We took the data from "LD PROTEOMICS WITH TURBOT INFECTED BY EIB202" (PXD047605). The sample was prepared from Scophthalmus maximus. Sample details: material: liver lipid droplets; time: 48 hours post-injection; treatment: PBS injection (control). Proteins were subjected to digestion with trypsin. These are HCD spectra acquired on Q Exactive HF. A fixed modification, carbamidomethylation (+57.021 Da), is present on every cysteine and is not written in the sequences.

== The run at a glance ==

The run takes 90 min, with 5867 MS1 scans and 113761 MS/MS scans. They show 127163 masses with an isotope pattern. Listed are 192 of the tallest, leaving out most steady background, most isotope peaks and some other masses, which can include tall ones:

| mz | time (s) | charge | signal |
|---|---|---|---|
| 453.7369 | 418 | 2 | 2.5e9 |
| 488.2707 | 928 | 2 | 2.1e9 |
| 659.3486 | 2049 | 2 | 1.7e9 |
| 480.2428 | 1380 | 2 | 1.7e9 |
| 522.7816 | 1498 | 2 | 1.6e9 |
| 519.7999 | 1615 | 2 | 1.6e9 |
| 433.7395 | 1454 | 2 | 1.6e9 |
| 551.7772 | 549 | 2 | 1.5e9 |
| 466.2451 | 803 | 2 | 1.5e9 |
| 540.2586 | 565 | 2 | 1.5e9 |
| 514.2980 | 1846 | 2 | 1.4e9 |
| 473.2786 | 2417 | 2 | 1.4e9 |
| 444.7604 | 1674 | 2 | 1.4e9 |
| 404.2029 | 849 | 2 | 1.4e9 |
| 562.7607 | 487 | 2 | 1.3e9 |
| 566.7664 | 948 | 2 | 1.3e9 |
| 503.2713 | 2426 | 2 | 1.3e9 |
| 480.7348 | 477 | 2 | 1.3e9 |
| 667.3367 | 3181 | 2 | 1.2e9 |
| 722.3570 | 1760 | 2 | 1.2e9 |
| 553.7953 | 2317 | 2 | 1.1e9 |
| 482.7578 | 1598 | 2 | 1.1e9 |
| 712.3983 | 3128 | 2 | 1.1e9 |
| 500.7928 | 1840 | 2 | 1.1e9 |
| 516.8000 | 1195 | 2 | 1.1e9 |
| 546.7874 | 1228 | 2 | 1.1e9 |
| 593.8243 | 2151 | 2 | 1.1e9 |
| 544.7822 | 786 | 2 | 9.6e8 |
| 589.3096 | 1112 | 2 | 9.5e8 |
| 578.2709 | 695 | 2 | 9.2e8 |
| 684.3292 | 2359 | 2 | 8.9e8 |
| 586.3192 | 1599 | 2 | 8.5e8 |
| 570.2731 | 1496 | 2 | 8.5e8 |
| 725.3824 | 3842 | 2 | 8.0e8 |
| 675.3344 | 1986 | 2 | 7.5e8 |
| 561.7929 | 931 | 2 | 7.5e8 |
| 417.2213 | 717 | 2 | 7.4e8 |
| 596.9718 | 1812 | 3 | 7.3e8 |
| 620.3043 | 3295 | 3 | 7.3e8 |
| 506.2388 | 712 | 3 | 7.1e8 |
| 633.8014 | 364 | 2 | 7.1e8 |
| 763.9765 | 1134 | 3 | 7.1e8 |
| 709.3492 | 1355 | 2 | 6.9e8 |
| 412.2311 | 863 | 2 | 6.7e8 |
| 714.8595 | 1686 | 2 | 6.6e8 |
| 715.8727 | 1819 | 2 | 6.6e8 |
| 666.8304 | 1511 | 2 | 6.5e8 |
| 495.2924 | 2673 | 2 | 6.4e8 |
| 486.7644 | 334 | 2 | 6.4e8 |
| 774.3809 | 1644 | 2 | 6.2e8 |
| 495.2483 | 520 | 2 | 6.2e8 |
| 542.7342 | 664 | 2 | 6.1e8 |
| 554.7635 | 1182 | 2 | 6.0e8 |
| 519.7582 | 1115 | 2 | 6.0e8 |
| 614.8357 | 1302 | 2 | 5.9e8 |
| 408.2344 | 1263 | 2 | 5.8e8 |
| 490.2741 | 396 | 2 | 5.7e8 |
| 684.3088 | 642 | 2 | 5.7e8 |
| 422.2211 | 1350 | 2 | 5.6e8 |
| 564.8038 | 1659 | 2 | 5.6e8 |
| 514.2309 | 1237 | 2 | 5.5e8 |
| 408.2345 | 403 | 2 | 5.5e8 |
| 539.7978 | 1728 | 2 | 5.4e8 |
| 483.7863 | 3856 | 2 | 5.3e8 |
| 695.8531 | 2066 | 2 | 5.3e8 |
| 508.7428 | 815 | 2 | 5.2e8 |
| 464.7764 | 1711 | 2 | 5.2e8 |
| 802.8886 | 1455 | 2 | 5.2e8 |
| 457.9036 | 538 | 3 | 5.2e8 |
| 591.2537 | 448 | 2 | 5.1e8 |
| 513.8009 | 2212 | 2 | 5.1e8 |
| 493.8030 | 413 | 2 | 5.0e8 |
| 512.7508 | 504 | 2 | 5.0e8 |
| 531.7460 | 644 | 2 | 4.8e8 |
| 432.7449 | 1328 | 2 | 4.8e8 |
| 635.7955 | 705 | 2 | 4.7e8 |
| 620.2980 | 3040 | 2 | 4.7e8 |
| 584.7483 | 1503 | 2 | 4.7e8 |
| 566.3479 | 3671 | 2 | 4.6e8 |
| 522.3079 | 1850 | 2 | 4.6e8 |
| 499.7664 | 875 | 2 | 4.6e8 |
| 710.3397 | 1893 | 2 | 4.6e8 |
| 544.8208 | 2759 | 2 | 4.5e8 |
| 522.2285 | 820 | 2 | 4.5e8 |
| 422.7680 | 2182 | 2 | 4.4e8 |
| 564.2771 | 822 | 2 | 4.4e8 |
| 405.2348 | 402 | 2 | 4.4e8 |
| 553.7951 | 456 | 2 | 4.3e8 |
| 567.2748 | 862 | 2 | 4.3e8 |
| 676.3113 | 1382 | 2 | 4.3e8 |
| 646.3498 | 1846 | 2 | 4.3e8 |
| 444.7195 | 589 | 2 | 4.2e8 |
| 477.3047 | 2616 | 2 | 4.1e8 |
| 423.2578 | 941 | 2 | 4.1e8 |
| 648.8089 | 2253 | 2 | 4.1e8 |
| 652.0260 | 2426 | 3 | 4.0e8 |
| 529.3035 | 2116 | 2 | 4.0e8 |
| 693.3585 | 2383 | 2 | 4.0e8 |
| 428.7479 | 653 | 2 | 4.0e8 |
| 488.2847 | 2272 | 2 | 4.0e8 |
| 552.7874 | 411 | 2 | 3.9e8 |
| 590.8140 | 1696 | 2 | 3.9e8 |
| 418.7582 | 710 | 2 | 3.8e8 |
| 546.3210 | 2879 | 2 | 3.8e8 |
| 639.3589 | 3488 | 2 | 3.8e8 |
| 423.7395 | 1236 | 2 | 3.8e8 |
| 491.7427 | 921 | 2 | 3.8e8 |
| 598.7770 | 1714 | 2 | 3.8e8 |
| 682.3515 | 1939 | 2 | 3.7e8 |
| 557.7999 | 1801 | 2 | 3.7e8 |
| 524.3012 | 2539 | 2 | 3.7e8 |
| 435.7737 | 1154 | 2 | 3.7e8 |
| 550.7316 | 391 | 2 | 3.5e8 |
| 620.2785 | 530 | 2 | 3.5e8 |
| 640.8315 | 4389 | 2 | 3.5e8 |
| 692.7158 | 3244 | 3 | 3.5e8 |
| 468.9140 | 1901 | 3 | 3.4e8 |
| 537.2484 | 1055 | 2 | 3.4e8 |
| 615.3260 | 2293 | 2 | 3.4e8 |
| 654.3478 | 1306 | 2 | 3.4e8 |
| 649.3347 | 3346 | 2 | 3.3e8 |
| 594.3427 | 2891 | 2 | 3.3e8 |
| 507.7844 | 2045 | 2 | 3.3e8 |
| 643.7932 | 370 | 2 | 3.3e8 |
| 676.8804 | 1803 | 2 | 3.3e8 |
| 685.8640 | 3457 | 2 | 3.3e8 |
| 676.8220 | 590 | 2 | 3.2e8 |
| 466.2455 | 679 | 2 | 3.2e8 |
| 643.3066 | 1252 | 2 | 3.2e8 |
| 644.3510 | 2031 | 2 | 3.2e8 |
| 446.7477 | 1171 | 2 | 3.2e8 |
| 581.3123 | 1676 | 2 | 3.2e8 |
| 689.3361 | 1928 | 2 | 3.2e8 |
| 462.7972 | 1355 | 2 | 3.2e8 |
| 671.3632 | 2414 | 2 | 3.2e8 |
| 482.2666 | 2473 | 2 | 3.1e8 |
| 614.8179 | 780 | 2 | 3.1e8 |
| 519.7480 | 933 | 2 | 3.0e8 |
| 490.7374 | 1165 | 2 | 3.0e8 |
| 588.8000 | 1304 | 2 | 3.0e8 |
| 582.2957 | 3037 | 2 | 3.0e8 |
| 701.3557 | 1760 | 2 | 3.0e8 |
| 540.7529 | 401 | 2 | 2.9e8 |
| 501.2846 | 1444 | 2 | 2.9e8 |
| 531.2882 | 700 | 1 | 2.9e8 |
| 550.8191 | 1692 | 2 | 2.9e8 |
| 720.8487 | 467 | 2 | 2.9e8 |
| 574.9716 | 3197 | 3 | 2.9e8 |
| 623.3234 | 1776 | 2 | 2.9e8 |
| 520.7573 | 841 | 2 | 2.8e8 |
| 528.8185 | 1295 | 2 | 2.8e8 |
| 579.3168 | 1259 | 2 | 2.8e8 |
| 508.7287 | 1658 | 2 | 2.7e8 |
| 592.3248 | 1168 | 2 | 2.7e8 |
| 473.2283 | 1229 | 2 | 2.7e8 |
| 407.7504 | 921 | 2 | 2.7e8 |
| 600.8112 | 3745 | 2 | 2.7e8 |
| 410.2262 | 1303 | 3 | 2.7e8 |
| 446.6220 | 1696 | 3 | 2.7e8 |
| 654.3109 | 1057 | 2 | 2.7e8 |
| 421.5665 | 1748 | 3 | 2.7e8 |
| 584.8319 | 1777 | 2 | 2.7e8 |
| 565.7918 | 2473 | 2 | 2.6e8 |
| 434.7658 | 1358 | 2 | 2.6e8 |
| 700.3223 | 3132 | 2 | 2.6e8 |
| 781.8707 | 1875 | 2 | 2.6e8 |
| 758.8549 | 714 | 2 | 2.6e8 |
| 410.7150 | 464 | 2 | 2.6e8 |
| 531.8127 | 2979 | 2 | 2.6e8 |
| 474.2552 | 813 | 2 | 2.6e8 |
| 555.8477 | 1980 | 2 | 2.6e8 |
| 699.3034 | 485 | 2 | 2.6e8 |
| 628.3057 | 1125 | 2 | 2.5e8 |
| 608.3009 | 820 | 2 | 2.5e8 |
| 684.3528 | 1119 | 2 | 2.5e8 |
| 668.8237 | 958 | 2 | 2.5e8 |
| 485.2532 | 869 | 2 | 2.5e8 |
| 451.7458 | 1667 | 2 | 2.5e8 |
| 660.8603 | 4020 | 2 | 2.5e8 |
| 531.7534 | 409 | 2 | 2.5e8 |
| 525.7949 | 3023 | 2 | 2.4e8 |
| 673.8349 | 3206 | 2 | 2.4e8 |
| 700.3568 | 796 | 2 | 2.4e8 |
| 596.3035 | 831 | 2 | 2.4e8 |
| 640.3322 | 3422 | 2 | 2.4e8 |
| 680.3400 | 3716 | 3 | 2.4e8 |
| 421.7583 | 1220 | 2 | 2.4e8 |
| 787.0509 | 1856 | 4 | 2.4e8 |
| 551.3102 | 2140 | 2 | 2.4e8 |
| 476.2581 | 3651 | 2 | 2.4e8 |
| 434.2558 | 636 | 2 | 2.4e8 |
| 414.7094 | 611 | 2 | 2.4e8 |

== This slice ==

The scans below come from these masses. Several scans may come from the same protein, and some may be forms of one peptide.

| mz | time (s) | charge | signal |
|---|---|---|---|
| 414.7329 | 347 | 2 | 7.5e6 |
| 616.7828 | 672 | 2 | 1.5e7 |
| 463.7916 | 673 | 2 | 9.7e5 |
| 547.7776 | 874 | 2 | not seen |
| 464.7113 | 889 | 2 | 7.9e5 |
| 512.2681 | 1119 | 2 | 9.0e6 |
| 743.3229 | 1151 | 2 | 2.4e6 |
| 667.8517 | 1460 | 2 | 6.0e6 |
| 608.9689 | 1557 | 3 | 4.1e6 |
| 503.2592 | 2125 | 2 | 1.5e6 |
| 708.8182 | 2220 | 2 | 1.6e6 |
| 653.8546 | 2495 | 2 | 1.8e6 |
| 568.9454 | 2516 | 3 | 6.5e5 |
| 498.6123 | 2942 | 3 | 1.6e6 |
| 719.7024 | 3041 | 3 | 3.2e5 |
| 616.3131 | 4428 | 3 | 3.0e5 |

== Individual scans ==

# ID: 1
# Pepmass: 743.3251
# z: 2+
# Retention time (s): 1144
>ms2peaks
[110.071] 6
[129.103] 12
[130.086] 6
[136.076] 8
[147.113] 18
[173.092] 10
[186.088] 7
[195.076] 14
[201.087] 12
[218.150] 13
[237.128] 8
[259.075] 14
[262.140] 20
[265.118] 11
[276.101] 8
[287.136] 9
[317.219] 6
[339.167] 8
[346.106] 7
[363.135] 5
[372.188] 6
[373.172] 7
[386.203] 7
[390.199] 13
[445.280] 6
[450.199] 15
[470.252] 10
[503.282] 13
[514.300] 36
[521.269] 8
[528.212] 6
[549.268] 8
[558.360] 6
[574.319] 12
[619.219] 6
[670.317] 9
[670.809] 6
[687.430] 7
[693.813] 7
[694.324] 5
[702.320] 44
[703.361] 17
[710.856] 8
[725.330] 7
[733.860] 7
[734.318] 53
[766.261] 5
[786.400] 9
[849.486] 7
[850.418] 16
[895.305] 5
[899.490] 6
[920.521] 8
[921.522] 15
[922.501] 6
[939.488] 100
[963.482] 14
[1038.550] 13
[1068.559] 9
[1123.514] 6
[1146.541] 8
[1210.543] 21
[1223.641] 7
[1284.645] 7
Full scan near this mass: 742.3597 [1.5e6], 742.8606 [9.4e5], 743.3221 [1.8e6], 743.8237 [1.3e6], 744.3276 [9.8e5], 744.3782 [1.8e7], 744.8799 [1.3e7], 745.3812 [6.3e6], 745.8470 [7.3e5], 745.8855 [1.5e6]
Peaks accounted for: p-H2O^2 (734.32), y10 (1210.54), y2 (262.14), y1 (147.11), y6 (703.36), y8 (963.48), b2-NH3 (259.08), y3 (390.20), y4 (503.28), y1-H2O (129.10), y5 (574.32), y7-CH4SO (786.40), y10-CH4SO (1146.54), b2 (276.10), y3-NH3 (373.17), b3-NH3 (346.11), y1-NH3 (130.09), b5-NH3 (619.22), y3-H2O (372.19), y9 (1123.51), b7-NH3 (895.31), b3 (363.14), b6-NH3 (766.26)
Possible sequences:
1) QM[Oxidation]SCLM[Oxidation]EALQDK (confidence 99%)
From: Golgi apparatus protein 1 (LOC118302839, A0A8D3D1E3)
Probable second peptide in the scan: AESEM[Oxidation]AYQLQVAK, charge 2, m/z 742.36; its peaks: b2 (201.09), y2 (218.15), y3 (317.22), y4 (445.28), y5 (558.36), y7 (849.49), y8 (920.52)

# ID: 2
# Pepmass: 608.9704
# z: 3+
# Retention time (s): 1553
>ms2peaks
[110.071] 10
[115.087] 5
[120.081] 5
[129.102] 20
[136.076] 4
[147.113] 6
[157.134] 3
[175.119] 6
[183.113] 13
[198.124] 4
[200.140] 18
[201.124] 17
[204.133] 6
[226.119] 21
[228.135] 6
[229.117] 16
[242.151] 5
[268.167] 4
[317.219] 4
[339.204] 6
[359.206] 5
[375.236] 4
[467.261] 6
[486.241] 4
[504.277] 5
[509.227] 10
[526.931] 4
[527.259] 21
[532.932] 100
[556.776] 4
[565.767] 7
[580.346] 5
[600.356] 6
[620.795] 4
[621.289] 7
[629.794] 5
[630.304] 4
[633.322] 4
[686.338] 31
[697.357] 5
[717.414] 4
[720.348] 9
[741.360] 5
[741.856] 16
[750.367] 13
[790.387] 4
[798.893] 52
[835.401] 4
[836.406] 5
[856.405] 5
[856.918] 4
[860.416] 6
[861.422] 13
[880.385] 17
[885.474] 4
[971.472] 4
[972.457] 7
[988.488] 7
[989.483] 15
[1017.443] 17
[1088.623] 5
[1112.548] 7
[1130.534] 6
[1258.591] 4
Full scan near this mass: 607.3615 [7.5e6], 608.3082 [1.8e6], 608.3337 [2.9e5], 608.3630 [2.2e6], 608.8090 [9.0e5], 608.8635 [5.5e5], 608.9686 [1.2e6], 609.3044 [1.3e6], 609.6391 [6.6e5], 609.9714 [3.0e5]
Peaks accounted for: y13^3 (532.93), y13^2 (798.89), y11^2 (686.34), int(PQ) (226.12), a2 (201.12), y8 (1017.44), y7 (880.39), y12-NH3^2 (741.86), b2 (229.12), y12^2 (750.37), imm H (110.07), y8^2 (509.23), y6 (720.35), y10-NH3^2 (621.29), y9^2 (565.77), y1 (175.12), y9 (1130.53), int(PQL) (339.20), int(PQLQ) (467.26), y14^2 (856.41), y4 (504.28), int(PQLQI) (580.35), y10^2 (629.79), y12-H2O^2 (741.36), int(QL) (242.15), int(PQ-CO) (198.12), y5 (633.32), y3 (375.24), y10 (1258.59), y10-H2O^2 (620.80), y13-NH3^2 (790.39)
Possible sequences:
1) LDPQLQIHCSEEISR (confidence 99%)
From: Golgi apparatus protein 1 (LOC118302839, A0A8D3D1E3)

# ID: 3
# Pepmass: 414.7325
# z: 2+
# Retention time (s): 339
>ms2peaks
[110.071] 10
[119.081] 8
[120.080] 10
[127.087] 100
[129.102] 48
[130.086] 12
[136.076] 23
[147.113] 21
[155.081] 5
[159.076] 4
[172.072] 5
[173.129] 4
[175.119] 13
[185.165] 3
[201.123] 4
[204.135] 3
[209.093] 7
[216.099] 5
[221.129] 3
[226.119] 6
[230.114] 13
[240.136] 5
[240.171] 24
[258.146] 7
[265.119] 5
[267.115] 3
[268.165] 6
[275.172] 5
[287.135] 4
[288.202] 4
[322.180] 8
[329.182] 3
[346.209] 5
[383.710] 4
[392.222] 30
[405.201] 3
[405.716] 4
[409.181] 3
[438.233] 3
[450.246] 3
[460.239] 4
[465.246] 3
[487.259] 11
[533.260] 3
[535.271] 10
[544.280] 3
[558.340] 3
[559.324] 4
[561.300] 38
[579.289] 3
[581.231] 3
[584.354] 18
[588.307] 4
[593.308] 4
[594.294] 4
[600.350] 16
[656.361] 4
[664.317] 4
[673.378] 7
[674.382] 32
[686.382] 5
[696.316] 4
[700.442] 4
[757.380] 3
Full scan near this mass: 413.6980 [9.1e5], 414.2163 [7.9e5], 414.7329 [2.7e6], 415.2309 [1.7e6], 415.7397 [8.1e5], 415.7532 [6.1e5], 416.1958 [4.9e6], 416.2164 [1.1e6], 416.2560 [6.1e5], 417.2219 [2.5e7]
Peaks accounted for: no ion series assigned
Possible sequences: unassigned

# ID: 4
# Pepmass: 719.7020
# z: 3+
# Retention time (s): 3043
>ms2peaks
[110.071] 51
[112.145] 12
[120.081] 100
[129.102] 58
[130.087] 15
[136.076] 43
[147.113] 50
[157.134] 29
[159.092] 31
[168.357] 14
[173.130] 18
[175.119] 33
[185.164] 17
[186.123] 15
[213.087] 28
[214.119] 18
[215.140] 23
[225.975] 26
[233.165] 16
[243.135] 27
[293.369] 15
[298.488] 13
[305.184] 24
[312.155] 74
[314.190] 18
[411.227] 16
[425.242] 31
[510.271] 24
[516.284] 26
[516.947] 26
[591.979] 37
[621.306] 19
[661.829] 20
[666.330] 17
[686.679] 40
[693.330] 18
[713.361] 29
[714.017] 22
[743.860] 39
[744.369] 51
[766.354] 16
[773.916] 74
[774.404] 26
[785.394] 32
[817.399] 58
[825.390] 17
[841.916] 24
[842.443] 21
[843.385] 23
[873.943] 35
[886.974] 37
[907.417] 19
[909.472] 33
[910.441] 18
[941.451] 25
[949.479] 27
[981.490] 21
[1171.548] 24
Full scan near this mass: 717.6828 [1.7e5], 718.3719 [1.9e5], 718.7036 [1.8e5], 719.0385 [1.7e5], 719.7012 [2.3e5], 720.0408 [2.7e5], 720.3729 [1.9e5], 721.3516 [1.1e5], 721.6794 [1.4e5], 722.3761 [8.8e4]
Peaks accounted for: imm F (120.08), b3 (312.16), y15^2 (817.40), y1-H2O (129.10), imm H (110.07), y1 (147.11), y19^3 (686.68), y14^2 (743.86), y16^2 (873.94), y9 (909.47), int(PDVL) (425.24), b15^2 (841.92), y3 (305.18), y11 (1171.55), p-NH3^3 (714.02), y13^2 (693.33), b4 (411.23), y1-NH3 (130.09), y2-H2O (186.12)
Possible sequences:
1) VPDVLFTTIDM[Oxidation]PHEAAVTGK (confidence 99%)
From: C2 domain-containing protein 5 (SMAX5B_009818, A0A2U9BW71)

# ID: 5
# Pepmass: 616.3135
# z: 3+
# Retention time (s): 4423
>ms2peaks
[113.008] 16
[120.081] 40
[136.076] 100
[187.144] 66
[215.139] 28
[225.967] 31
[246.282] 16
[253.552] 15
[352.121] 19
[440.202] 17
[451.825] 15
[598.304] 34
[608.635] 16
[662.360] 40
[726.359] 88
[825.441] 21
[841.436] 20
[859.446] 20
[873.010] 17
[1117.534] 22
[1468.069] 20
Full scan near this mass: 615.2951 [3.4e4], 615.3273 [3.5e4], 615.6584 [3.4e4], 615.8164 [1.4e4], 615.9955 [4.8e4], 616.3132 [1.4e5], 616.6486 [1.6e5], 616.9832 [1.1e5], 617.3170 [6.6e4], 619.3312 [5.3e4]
Peaks accounted for: imm Y (136.08), y5 (726.36), a2 (187.14), y5-CH4SO (662.36), y4 (598.30), b2 (215.14), y8 (1117.53), y6 (825.44), b8-H2O (841.44), b8 (859.45)
Possible sequences:
1) TLSSDLIEYVQYM[Oxidation]IR (confidence 90%)
From: Nucleolar protein 16 (nop16, A0A6A4RJV3)

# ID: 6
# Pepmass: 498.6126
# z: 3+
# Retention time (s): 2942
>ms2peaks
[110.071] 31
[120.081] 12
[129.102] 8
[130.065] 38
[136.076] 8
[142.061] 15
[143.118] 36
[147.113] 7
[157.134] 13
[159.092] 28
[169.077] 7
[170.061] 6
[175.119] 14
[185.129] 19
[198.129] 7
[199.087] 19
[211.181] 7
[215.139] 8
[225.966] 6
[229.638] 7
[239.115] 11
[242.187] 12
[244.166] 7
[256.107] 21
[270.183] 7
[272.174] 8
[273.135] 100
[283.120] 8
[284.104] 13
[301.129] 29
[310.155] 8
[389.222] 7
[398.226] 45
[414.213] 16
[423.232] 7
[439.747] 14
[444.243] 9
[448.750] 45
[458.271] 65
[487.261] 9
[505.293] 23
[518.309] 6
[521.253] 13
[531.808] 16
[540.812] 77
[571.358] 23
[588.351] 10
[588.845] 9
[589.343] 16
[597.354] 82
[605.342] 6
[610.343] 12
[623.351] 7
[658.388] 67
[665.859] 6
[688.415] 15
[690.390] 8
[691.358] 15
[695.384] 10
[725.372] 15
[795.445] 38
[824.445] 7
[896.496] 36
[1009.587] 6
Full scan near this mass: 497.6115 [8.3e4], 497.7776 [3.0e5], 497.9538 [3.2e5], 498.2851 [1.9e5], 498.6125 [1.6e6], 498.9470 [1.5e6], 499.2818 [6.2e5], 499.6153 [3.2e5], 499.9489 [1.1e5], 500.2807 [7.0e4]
Peaks accounted for: a2 (273.14), y11^2 (597.35), y10^2 (540.81), y6 (658.39), y4 (458.27), y8^2 (448.75), y7^2 (398.23), y7 (795.45), y8 (896.50), imm H (110.07), b2 (301.13), imm W (159.09), y5 (571.36), y9^2 (505.29), int(LA) (185.13), b3 (414.21), y10-H2O^2 (531.81), y1 (175.12), y8-H2O^2 (439.75), b2-NH3 (284.10), int(LA-CO) (157.13), int(TH) (239.12), y11-H2O^2 (588.35), y11-NH3^2 (588.85), y12^2 (690.39), int(IT) (215.14), b2-H2O (283.12), y7-H2O^2 (389.22), y4^2 (229.64), int(AITH) (423.23), y9 (1009.59)
Possible sequences:
1) NWLAITHSLPVSR (confidence 99%)
From: Alpha-1,3-glucosyltransferase (alg8, A0A8D3D8L1)

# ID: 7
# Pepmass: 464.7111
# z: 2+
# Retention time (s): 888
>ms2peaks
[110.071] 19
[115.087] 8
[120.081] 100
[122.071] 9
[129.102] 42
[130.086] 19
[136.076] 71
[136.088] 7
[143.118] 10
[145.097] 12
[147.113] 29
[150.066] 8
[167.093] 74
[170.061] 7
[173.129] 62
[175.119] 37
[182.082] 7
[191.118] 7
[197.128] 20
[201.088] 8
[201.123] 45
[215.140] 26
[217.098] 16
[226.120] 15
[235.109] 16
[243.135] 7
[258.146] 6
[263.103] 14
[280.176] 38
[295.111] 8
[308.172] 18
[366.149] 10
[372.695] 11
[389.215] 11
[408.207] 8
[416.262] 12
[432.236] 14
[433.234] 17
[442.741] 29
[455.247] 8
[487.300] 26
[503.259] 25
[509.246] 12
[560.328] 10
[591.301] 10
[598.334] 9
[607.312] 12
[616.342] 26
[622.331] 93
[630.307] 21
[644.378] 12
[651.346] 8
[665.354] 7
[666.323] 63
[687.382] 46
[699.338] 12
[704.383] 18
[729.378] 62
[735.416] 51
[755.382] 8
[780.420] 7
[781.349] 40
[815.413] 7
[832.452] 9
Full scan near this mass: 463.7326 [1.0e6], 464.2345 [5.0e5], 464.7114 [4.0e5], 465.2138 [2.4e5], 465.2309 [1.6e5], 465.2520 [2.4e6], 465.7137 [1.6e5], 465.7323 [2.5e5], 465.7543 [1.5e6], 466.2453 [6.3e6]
Peaks accounted for: imm F (120.08), imm Y (136.08), y5 (666.32), y6 (781.35), y1 (175.12), y4 (503.26), a2 (235.11), b2 (263.10), y3 (389.22)
Possible sequences:
1) FDYNVDR (confidence 99%)
From: Nucleolar protein 16 (nop16, A0A6A4RJV3)

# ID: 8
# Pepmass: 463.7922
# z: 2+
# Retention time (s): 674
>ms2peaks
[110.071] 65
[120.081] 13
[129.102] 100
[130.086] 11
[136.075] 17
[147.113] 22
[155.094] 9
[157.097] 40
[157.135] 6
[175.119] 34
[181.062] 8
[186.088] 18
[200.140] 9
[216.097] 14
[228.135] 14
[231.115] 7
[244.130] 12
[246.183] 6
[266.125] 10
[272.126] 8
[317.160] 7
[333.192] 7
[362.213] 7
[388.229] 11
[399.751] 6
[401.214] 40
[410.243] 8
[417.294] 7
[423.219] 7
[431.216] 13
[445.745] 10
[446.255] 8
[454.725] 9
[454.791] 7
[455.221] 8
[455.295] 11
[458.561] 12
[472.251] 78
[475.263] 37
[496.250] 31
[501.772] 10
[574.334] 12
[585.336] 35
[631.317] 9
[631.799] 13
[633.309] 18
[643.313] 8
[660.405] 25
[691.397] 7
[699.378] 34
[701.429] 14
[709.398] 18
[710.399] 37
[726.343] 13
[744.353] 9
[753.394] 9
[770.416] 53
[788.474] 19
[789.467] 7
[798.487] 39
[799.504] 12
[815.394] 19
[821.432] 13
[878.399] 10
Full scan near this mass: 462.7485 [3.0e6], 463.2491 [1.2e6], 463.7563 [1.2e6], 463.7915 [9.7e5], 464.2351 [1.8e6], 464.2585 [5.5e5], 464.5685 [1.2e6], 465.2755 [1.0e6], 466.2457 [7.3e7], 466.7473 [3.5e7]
Peaks accounted for: y8 (798.49), y1 (175.12), y7 (701.43), y4 (388.23), p-H2O^2 (454.79), y8^2 (399.75)
Possible sequences:
1) KPSLLVGGR (confidence 70%)
From: Nucleolar protein 16 (nop16, A0A6A4RJV3), if the peptide is right
Probable second peptide in the scan: GVANIAPER, charge 2, m/z 463.76; its peaks: b2 (157.10), b3 (228.14), y3 (401.21), y4 (472.25), y5 (585.34), y6 (699.38), y7 (770.42)

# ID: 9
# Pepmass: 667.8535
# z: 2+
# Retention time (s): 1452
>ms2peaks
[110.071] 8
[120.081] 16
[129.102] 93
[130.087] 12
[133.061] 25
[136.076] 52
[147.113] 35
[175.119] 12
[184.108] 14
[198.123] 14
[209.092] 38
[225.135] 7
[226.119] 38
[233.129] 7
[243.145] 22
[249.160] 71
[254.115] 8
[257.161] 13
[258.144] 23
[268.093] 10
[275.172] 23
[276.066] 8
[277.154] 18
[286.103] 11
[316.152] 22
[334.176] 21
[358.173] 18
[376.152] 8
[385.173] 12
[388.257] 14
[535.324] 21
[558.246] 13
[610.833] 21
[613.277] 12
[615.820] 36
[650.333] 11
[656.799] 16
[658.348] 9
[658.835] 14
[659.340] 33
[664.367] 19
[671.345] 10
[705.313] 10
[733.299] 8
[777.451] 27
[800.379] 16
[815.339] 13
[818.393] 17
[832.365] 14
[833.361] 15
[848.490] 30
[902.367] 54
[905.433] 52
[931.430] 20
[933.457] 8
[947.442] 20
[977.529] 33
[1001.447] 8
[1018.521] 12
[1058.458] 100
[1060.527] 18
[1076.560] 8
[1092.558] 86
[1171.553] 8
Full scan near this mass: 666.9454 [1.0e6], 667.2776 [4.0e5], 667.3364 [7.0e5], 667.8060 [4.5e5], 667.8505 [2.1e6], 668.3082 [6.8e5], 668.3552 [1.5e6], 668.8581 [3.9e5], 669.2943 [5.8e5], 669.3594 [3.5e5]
Peaks accounted for: y1-H2O (129.10), y9 (1092.56), b2-NH3 (226.12), y1 (147.11), p-NH3^2 (659.34), y8 (977.53), y7 (848.49), y6 (777.45), y2-NH3 (258.14), y2 (275.17), b2 (243.15), y4 (535.32), y10^2 (610.83), b8 (947.44), y5 (664.37), b9 (1060.53), b3 (358.17), b7 (800.38), imm F (120.08), y3 (388.26), b5 (558.25), y2-H2O (257.16), y1-NH3 (130.09), b6 (671.35), b10-NH3 (1171.55), b2-H2O (225.14)
Possible sequences:
1) NKDEALEFIQK (confidence 99%)
From: Peptidyl-prolyl cis-trans isomerase (pin1, A0A8D2ZDC6)

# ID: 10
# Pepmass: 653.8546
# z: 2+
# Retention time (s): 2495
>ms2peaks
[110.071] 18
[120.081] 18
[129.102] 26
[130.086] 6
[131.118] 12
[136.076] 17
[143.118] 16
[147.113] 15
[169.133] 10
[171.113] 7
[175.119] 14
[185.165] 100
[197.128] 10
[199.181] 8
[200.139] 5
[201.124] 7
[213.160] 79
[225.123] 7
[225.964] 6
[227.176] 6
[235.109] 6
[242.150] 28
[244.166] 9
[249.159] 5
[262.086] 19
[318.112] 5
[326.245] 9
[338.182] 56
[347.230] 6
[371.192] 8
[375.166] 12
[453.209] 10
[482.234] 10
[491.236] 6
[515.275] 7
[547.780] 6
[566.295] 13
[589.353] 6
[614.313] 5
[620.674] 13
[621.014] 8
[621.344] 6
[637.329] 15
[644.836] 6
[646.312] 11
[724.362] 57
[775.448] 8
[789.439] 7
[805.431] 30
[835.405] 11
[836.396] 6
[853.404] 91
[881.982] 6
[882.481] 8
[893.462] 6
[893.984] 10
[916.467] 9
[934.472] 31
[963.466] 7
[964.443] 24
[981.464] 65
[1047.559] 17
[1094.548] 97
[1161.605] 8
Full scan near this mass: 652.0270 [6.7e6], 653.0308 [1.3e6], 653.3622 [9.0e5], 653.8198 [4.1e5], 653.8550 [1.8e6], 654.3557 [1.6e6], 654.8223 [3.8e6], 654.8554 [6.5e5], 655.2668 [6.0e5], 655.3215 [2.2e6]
Peaks accounted for: a2 (185.17), y9 (1094.55), y7 (853.40), b2 (213.16), y8 (981.46), y6 (724.36), y2 (338.18), int(LQ) (242.15), y8-NH3 (964.44), imm Y (136.08), y5 (637.33), y1 (175.12), y4 (566.30), y8-H2O^2 (482.23), y3 (453.21), b3 (326.25), int(IL-CO) (199.18), int(LQE) (371.19), int(IL) (227.18), y8^2 (491.24), y9^2 (547.78)
Possible sequences:
1) VILQESALDYR (confidence 99%)
From: Golgi apparatus protein 1 (LOC118302839, A0A8D3D1E3)
Probable second peptide in the scan: M[Oxidation]NLESEIESLK, charge 2, m/z 654.82; its peaks: y1 (147.11), b2 (262.09), y3 (347.23), y5 (589.35), y7 (805.43), y8 (934.47), y9 (1047.56), y10 (1161.61)

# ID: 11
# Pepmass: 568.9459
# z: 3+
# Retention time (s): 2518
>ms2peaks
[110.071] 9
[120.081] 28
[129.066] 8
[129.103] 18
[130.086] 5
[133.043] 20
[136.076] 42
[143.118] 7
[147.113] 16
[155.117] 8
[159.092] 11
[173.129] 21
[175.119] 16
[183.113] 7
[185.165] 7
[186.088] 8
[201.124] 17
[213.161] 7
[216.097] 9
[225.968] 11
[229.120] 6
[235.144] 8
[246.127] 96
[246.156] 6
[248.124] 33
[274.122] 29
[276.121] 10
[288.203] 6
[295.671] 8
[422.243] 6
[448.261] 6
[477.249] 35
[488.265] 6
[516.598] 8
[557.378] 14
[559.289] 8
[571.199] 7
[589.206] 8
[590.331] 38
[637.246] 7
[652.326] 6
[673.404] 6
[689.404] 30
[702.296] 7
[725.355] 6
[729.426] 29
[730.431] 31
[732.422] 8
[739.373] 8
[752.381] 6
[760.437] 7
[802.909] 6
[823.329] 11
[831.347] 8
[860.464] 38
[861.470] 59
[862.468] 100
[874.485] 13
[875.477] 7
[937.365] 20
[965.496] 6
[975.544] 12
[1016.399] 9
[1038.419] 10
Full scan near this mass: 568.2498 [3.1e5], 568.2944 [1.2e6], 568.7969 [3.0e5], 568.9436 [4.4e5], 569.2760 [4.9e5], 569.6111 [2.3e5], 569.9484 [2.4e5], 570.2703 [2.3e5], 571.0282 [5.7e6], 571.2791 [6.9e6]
Peaks accounted for: y5 (590.33), y4 (477.25), y6 (689.40), imm C(cam) (133.04), y1-H2O (129.10), y1 (147.11), y8 (874.49), b2 (129.07), y5^2 (295.67), b6 (589.21), b8 (831.35), b6-H2O (571.20), b7 (702.30), y1-NH3 (130.09)
Possible sequences:
1) AGEDSELEGQVIGCLK (confidence 90%)
From: Golgi apparatus protein 1 (LOC118302839, A0A8D3D1E3)

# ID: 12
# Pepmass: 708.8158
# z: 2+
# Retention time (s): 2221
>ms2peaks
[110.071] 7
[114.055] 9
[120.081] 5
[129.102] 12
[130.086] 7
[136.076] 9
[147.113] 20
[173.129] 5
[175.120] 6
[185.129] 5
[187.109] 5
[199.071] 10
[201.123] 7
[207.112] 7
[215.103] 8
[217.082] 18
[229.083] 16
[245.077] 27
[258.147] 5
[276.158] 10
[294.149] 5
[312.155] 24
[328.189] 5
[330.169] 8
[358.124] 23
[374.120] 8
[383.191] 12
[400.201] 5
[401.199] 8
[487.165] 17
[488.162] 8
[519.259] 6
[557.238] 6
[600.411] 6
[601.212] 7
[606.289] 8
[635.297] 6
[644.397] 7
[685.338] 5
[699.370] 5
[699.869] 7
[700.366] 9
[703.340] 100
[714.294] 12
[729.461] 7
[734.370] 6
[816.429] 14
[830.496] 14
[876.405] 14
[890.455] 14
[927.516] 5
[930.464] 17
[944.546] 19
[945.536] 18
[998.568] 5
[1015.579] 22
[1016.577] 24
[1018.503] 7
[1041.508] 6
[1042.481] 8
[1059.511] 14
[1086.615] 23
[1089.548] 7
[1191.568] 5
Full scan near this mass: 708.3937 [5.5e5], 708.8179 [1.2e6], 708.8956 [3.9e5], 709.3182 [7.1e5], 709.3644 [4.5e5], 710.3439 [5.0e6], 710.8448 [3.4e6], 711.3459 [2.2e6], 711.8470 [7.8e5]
Peaks accounted for: y6 (703.34), int(DE) (245.08), b3 (358.12), y1 (147.11), b4 (487.17), y8 (930.46), b2 (229.08), y7 (816.43), y9 (1059.51), y1-H2O (129.10), b6 (714.29), y2 (276.16), b1 (114.06), y5 (606.29), y9-NH3 (1042.48), int(DEE) (374.12), int(DEEN) (488.16), b5 (601.21), y1-NH3 (130.09), int(PSGWE) (557.24), y4 (519.26), y9-H2O (1041.51), y6-H2O (685.34), y7-NH3^2 (400.20), y2-H2O (258.15)
Possible sequences:
1) [Acetyl]-ADEENLPSGWEK (confidence 99%)
From: Peptidyl-prolyl cis-trans isomerase (pin1, A0A8D2ZDC6)
Probable second peptide in the scan: ESIAANTEAGLLVK, charge 2, m/z 708.39; its peaks: b2 (217.08), y6 (600.41), y8 (830.50), y9 (944.55), y10 (1015.58), y11 (1086.62)

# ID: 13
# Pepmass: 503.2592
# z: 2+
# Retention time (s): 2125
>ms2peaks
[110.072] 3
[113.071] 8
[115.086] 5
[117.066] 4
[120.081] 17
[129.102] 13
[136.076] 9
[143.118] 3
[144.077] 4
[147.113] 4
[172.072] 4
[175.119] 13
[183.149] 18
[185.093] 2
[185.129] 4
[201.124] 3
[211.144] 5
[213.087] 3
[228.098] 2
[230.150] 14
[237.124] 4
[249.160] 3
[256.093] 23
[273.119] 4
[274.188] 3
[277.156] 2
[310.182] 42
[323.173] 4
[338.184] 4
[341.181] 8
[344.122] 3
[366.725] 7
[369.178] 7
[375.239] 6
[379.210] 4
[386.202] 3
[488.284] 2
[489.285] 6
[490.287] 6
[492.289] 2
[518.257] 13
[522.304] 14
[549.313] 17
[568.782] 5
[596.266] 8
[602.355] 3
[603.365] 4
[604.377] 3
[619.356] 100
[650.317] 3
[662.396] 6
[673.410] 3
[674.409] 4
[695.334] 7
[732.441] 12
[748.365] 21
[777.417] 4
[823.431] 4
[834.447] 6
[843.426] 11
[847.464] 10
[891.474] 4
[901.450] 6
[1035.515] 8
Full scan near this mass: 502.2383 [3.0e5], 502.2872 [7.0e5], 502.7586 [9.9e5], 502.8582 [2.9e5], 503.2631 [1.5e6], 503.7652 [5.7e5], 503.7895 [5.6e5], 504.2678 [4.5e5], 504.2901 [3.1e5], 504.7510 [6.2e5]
Peaks accounted for: y5 (549.31), imm F (120.08), y1 (175.12), y6 (662.40), y8 (834.45), y7 (777.42), b2 (172.07), y3 (379.21), a2 (144.08), y9 (891.47), b4 (344.12), y4 (492.29)
Possible sequences:
1) NGGDLGLFGR (confidence 99%)
From: Peptidyl-prolyl cis-trans isomerase (pin1, A0A8D2ZDC6)

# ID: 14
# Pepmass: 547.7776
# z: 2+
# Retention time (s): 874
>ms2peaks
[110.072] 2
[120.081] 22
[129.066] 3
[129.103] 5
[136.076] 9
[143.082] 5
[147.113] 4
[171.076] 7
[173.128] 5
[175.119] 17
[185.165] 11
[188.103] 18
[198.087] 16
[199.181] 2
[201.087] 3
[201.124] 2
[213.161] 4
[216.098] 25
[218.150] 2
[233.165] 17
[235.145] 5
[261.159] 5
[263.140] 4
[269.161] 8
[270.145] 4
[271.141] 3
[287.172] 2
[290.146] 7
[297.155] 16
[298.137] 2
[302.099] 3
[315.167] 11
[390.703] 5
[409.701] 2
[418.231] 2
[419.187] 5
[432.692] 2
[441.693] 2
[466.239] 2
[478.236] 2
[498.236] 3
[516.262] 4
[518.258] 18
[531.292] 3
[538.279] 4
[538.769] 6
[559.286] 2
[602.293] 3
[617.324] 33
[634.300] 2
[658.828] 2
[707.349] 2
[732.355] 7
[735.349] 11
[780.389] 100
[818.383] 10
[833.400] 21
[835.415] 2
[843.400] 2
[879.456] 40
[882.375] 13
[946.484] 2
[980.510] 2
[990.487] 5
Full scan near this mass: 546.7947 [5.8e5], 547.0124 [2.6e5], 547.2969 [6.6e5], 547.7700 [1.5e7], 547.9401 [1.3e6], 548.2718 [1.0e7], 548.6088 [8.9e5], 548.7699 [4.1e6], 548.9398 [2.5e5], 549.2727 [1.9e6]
Peaks accounted for: y6 (780.39), y7 (879.46), y5 (617.32), b2 (216.10), y4 (518.26), a2 (188.10), y1 (175.12), b2-H2O (198.09), b3-H2O (297.16), b3 (315.17), imm Y (136.08), y2 (290.15), p-H2O^2 (538.77), y3 (419.19), int(TV-CO) (173.13), y6^2 (390.70), int(VY-CO) (235.15), int(VY) (263.14), int(TV) (201.12), b4 (478.24), a3 (287.17), b5-H2O (559.29), y8 (980.51), b3-NH3 (298.14)
Possible sequences:
1) NTVYVVEDR (confidence 99%)
From: Cysteine-rich and transmembrane domain-containing protein 1 (zgc:165573, A0A2U9C9G7)
Probable second peptide in the scan: FLTDAQAEAK, charge 2, m/z 547.28; its peaks: y1 (147.11), y2 (218.15), b2 (261.16), y4 (418.23), y7 (732.36), y8 (833.40), y9 (946.48)

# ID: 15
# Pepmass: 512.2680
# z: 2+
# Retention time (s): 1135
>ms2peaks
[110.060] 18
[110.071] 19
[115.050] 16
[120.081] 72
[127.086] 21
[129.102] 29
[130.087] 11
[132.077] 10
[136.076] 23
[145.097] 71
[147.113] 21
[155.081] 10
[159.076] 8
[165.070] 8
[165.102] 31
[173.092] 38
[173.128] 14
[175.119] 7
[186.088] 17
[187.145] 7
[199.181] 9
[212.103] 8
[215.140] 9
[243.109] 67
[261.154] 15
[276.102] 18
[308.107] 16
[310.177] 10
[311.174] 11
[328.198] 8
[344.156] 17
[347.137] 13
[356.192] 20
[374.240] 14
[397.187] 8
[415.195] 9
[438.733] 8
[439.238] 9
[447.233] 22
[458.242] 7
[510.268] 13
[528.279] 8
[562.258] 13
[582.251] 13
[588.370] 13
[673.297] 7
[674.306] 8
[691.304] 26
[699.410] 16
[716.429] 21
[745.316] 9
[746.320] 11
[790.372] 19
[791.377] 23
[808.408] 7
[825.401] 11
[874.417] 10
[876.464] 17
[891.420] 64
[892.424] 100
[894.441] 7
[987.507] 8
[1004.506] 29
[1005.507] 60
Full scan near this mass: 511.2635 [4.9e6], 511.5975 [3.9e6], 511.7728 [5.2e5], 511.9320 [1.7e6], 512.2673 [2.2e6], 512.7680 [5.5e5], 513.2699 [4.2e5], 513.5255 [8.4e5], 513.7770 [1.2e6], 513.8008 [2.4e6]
Peaks accounted for: imm F (120.08), y1-H2O (129.10), y1 (147.11), y6 (716.43), y7 (876.46), y6-NH3 (699.41), b2 (308.11), y2 (261.15), y3 (374.24), y5 (588.37), y1-NH3 (130.09), y7^2 M+1 (439.24), y7^2 (438.73)
Possible sequences:
1) FCQTILNK (confidence 99%)
From: Golgi apparatus protein 1 (LOC118302839, A0A8D3D1E3)
Probable second peptide in the scan: ATGGQIITVEDHYK, charge 3, m/z 511.26; its peaks: b2 (173.09), y2 (310.18), b5 (415.20), y3 (447.23), b6 (528.28), y4 (562.26), y5 (691.30), y6 (790.37), y7 (891.42), y8 (1004.51)

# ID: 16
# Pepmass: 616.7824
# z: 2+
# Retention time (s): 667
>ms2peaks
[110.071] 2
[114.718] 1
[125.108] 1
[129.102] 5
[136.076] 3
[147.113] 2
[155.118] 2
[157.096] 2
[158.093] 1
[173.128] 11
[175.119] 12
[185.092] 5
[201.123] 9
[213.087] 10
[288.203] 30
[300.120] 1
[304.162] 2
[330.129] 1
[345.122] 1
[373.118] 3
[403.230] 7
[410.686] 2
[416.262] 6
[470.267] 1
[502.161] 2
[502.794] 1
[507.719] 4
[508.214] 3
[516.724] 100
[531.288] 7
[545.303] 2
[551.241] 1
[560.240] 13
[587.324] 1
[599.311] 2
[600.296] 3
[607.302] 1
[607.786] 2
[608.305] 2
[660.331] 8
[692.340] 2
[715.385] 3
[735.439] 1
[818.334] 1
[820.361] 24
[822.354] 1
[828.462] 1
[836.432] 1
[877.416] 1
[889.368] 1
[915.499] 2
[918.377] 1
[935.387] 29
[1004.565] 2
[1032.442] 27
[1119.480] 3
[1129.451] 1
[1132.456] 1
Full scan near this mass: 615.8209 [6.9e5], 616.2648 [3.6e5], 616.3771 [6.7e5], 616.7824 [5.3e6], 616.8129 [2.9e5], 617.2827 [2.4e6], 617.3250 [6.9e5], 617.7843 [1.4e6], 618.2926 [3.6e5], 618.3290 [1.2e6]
Peaks accounted for: y8^2 (516.72), y2 (288.20), y7 (935.39), y8 (1032.44), y6 (820.36), y9^2 (560.24), y1 (175.12), a2 (173.13), int(PD) (213.09), b2 (201.12), y5 (660.33), y4 (531.29), y3 (416.26), int(SP) (185.09), y8-H2O^2 (507.72), y9 (1119.48), int(PDC) (373.12), y8-NH3^2 (508.21), int(SP-CO) (157.10), y6^2 (410.69), int(PDCE) (502.16), int(SPD) (300.12), y1-NH3 (158.09), y9-H2O^2 (551.24)
Possible sequences:
1) LSPDCEDQIR (confidence 99%)
From: Golgi apparatus protein 1 (LOC118302839, A0A8D3D1E3)

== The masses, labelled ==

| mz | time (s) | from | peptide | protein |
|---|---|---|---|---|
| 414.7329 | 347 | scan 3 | no label | - |
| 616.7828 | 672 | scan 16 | LSPDCEDQIR | Golgi apparatus protein 1 (A0A8D3D1E3) |
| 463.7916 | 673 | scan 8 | KPSLLVGGR (uncertain) | nop16, if the peptide is right |
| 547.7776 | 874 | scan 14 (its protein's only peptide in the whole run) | NTVYVVEDR | Cysteine-rich and transmembrane domain-containing protein 1 (A0A2U9C9G7) (rests on one peptide) |
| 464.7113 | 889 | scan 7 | FDYNVDR | nop16 |
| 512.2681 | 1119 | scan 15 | FCQTILNK | Golgi apparatus protein 1 (A0A8D3D1E3) |
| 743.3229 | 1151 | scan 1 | QM[Oxidation]SCLM[Oxidation]EALQDK | Golgi apparatus protein 1 (A0A8D3D1E3) |
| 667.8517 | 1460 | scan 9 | NKDEALEFIQK | pin1 |
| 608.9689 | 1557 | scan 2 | LDPQLQIHCSEEISR | Golgi apparatus protein 1 (A0A8D3D1E3) |
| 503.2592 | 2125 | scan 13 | NGGDLGLFGR | pin1 |
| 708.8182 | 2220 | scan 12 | [Acetyl]-ADEENLPSGWEK | pin1 |
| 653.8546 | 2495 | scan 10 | VILQESALDYR | Golgi apparatus protein 1 (A0A8D3D1E3) |
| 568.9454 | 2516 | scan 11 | AGEDSELEGQVIGCLK | Golgi apparatus protein 1 (A0A8D3D1E3) |
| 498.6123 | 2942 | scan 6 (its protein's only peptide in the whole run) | NWLAITHSLPVSR | alg8 (rests on one peptide) |
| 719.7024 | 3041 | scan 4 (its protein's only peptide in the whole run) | VPDVLFTTIDM[Oxidation]PHEAAVTGK | C2 domain-containing protein 5 (A0A2U9BW71) (rests on one peptide) |
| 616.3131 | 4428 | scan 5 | TLSSDLIEYVQYM[Oxidation]IR | nop16 |

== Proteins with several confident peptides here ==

- Scans 1, 2, 10, 11, 15 and 16: 6 peptides of Golgi apparatus protein 1 (LOC118302839, A0A8D3D1E3). These scans cover residues 914-937, 945-980 and 1054-1065 of its 1168 residues.
- Scans 5 and 7: 2 peptides of Nucleolar protein 16 (nop16, A0A6A4RJV3). These scans cover residues 13-19 and 109-123 of its 177 residues. Scan 8 may belong here too.
- Scans 9, 12 and 13: 3 peptides of Peptidyl-prolyl cis-trans isomerase (pin1, A0A8D2ZDC6). These scans cover residues 2-13, 74-84 and 111-120 of its 156 residues.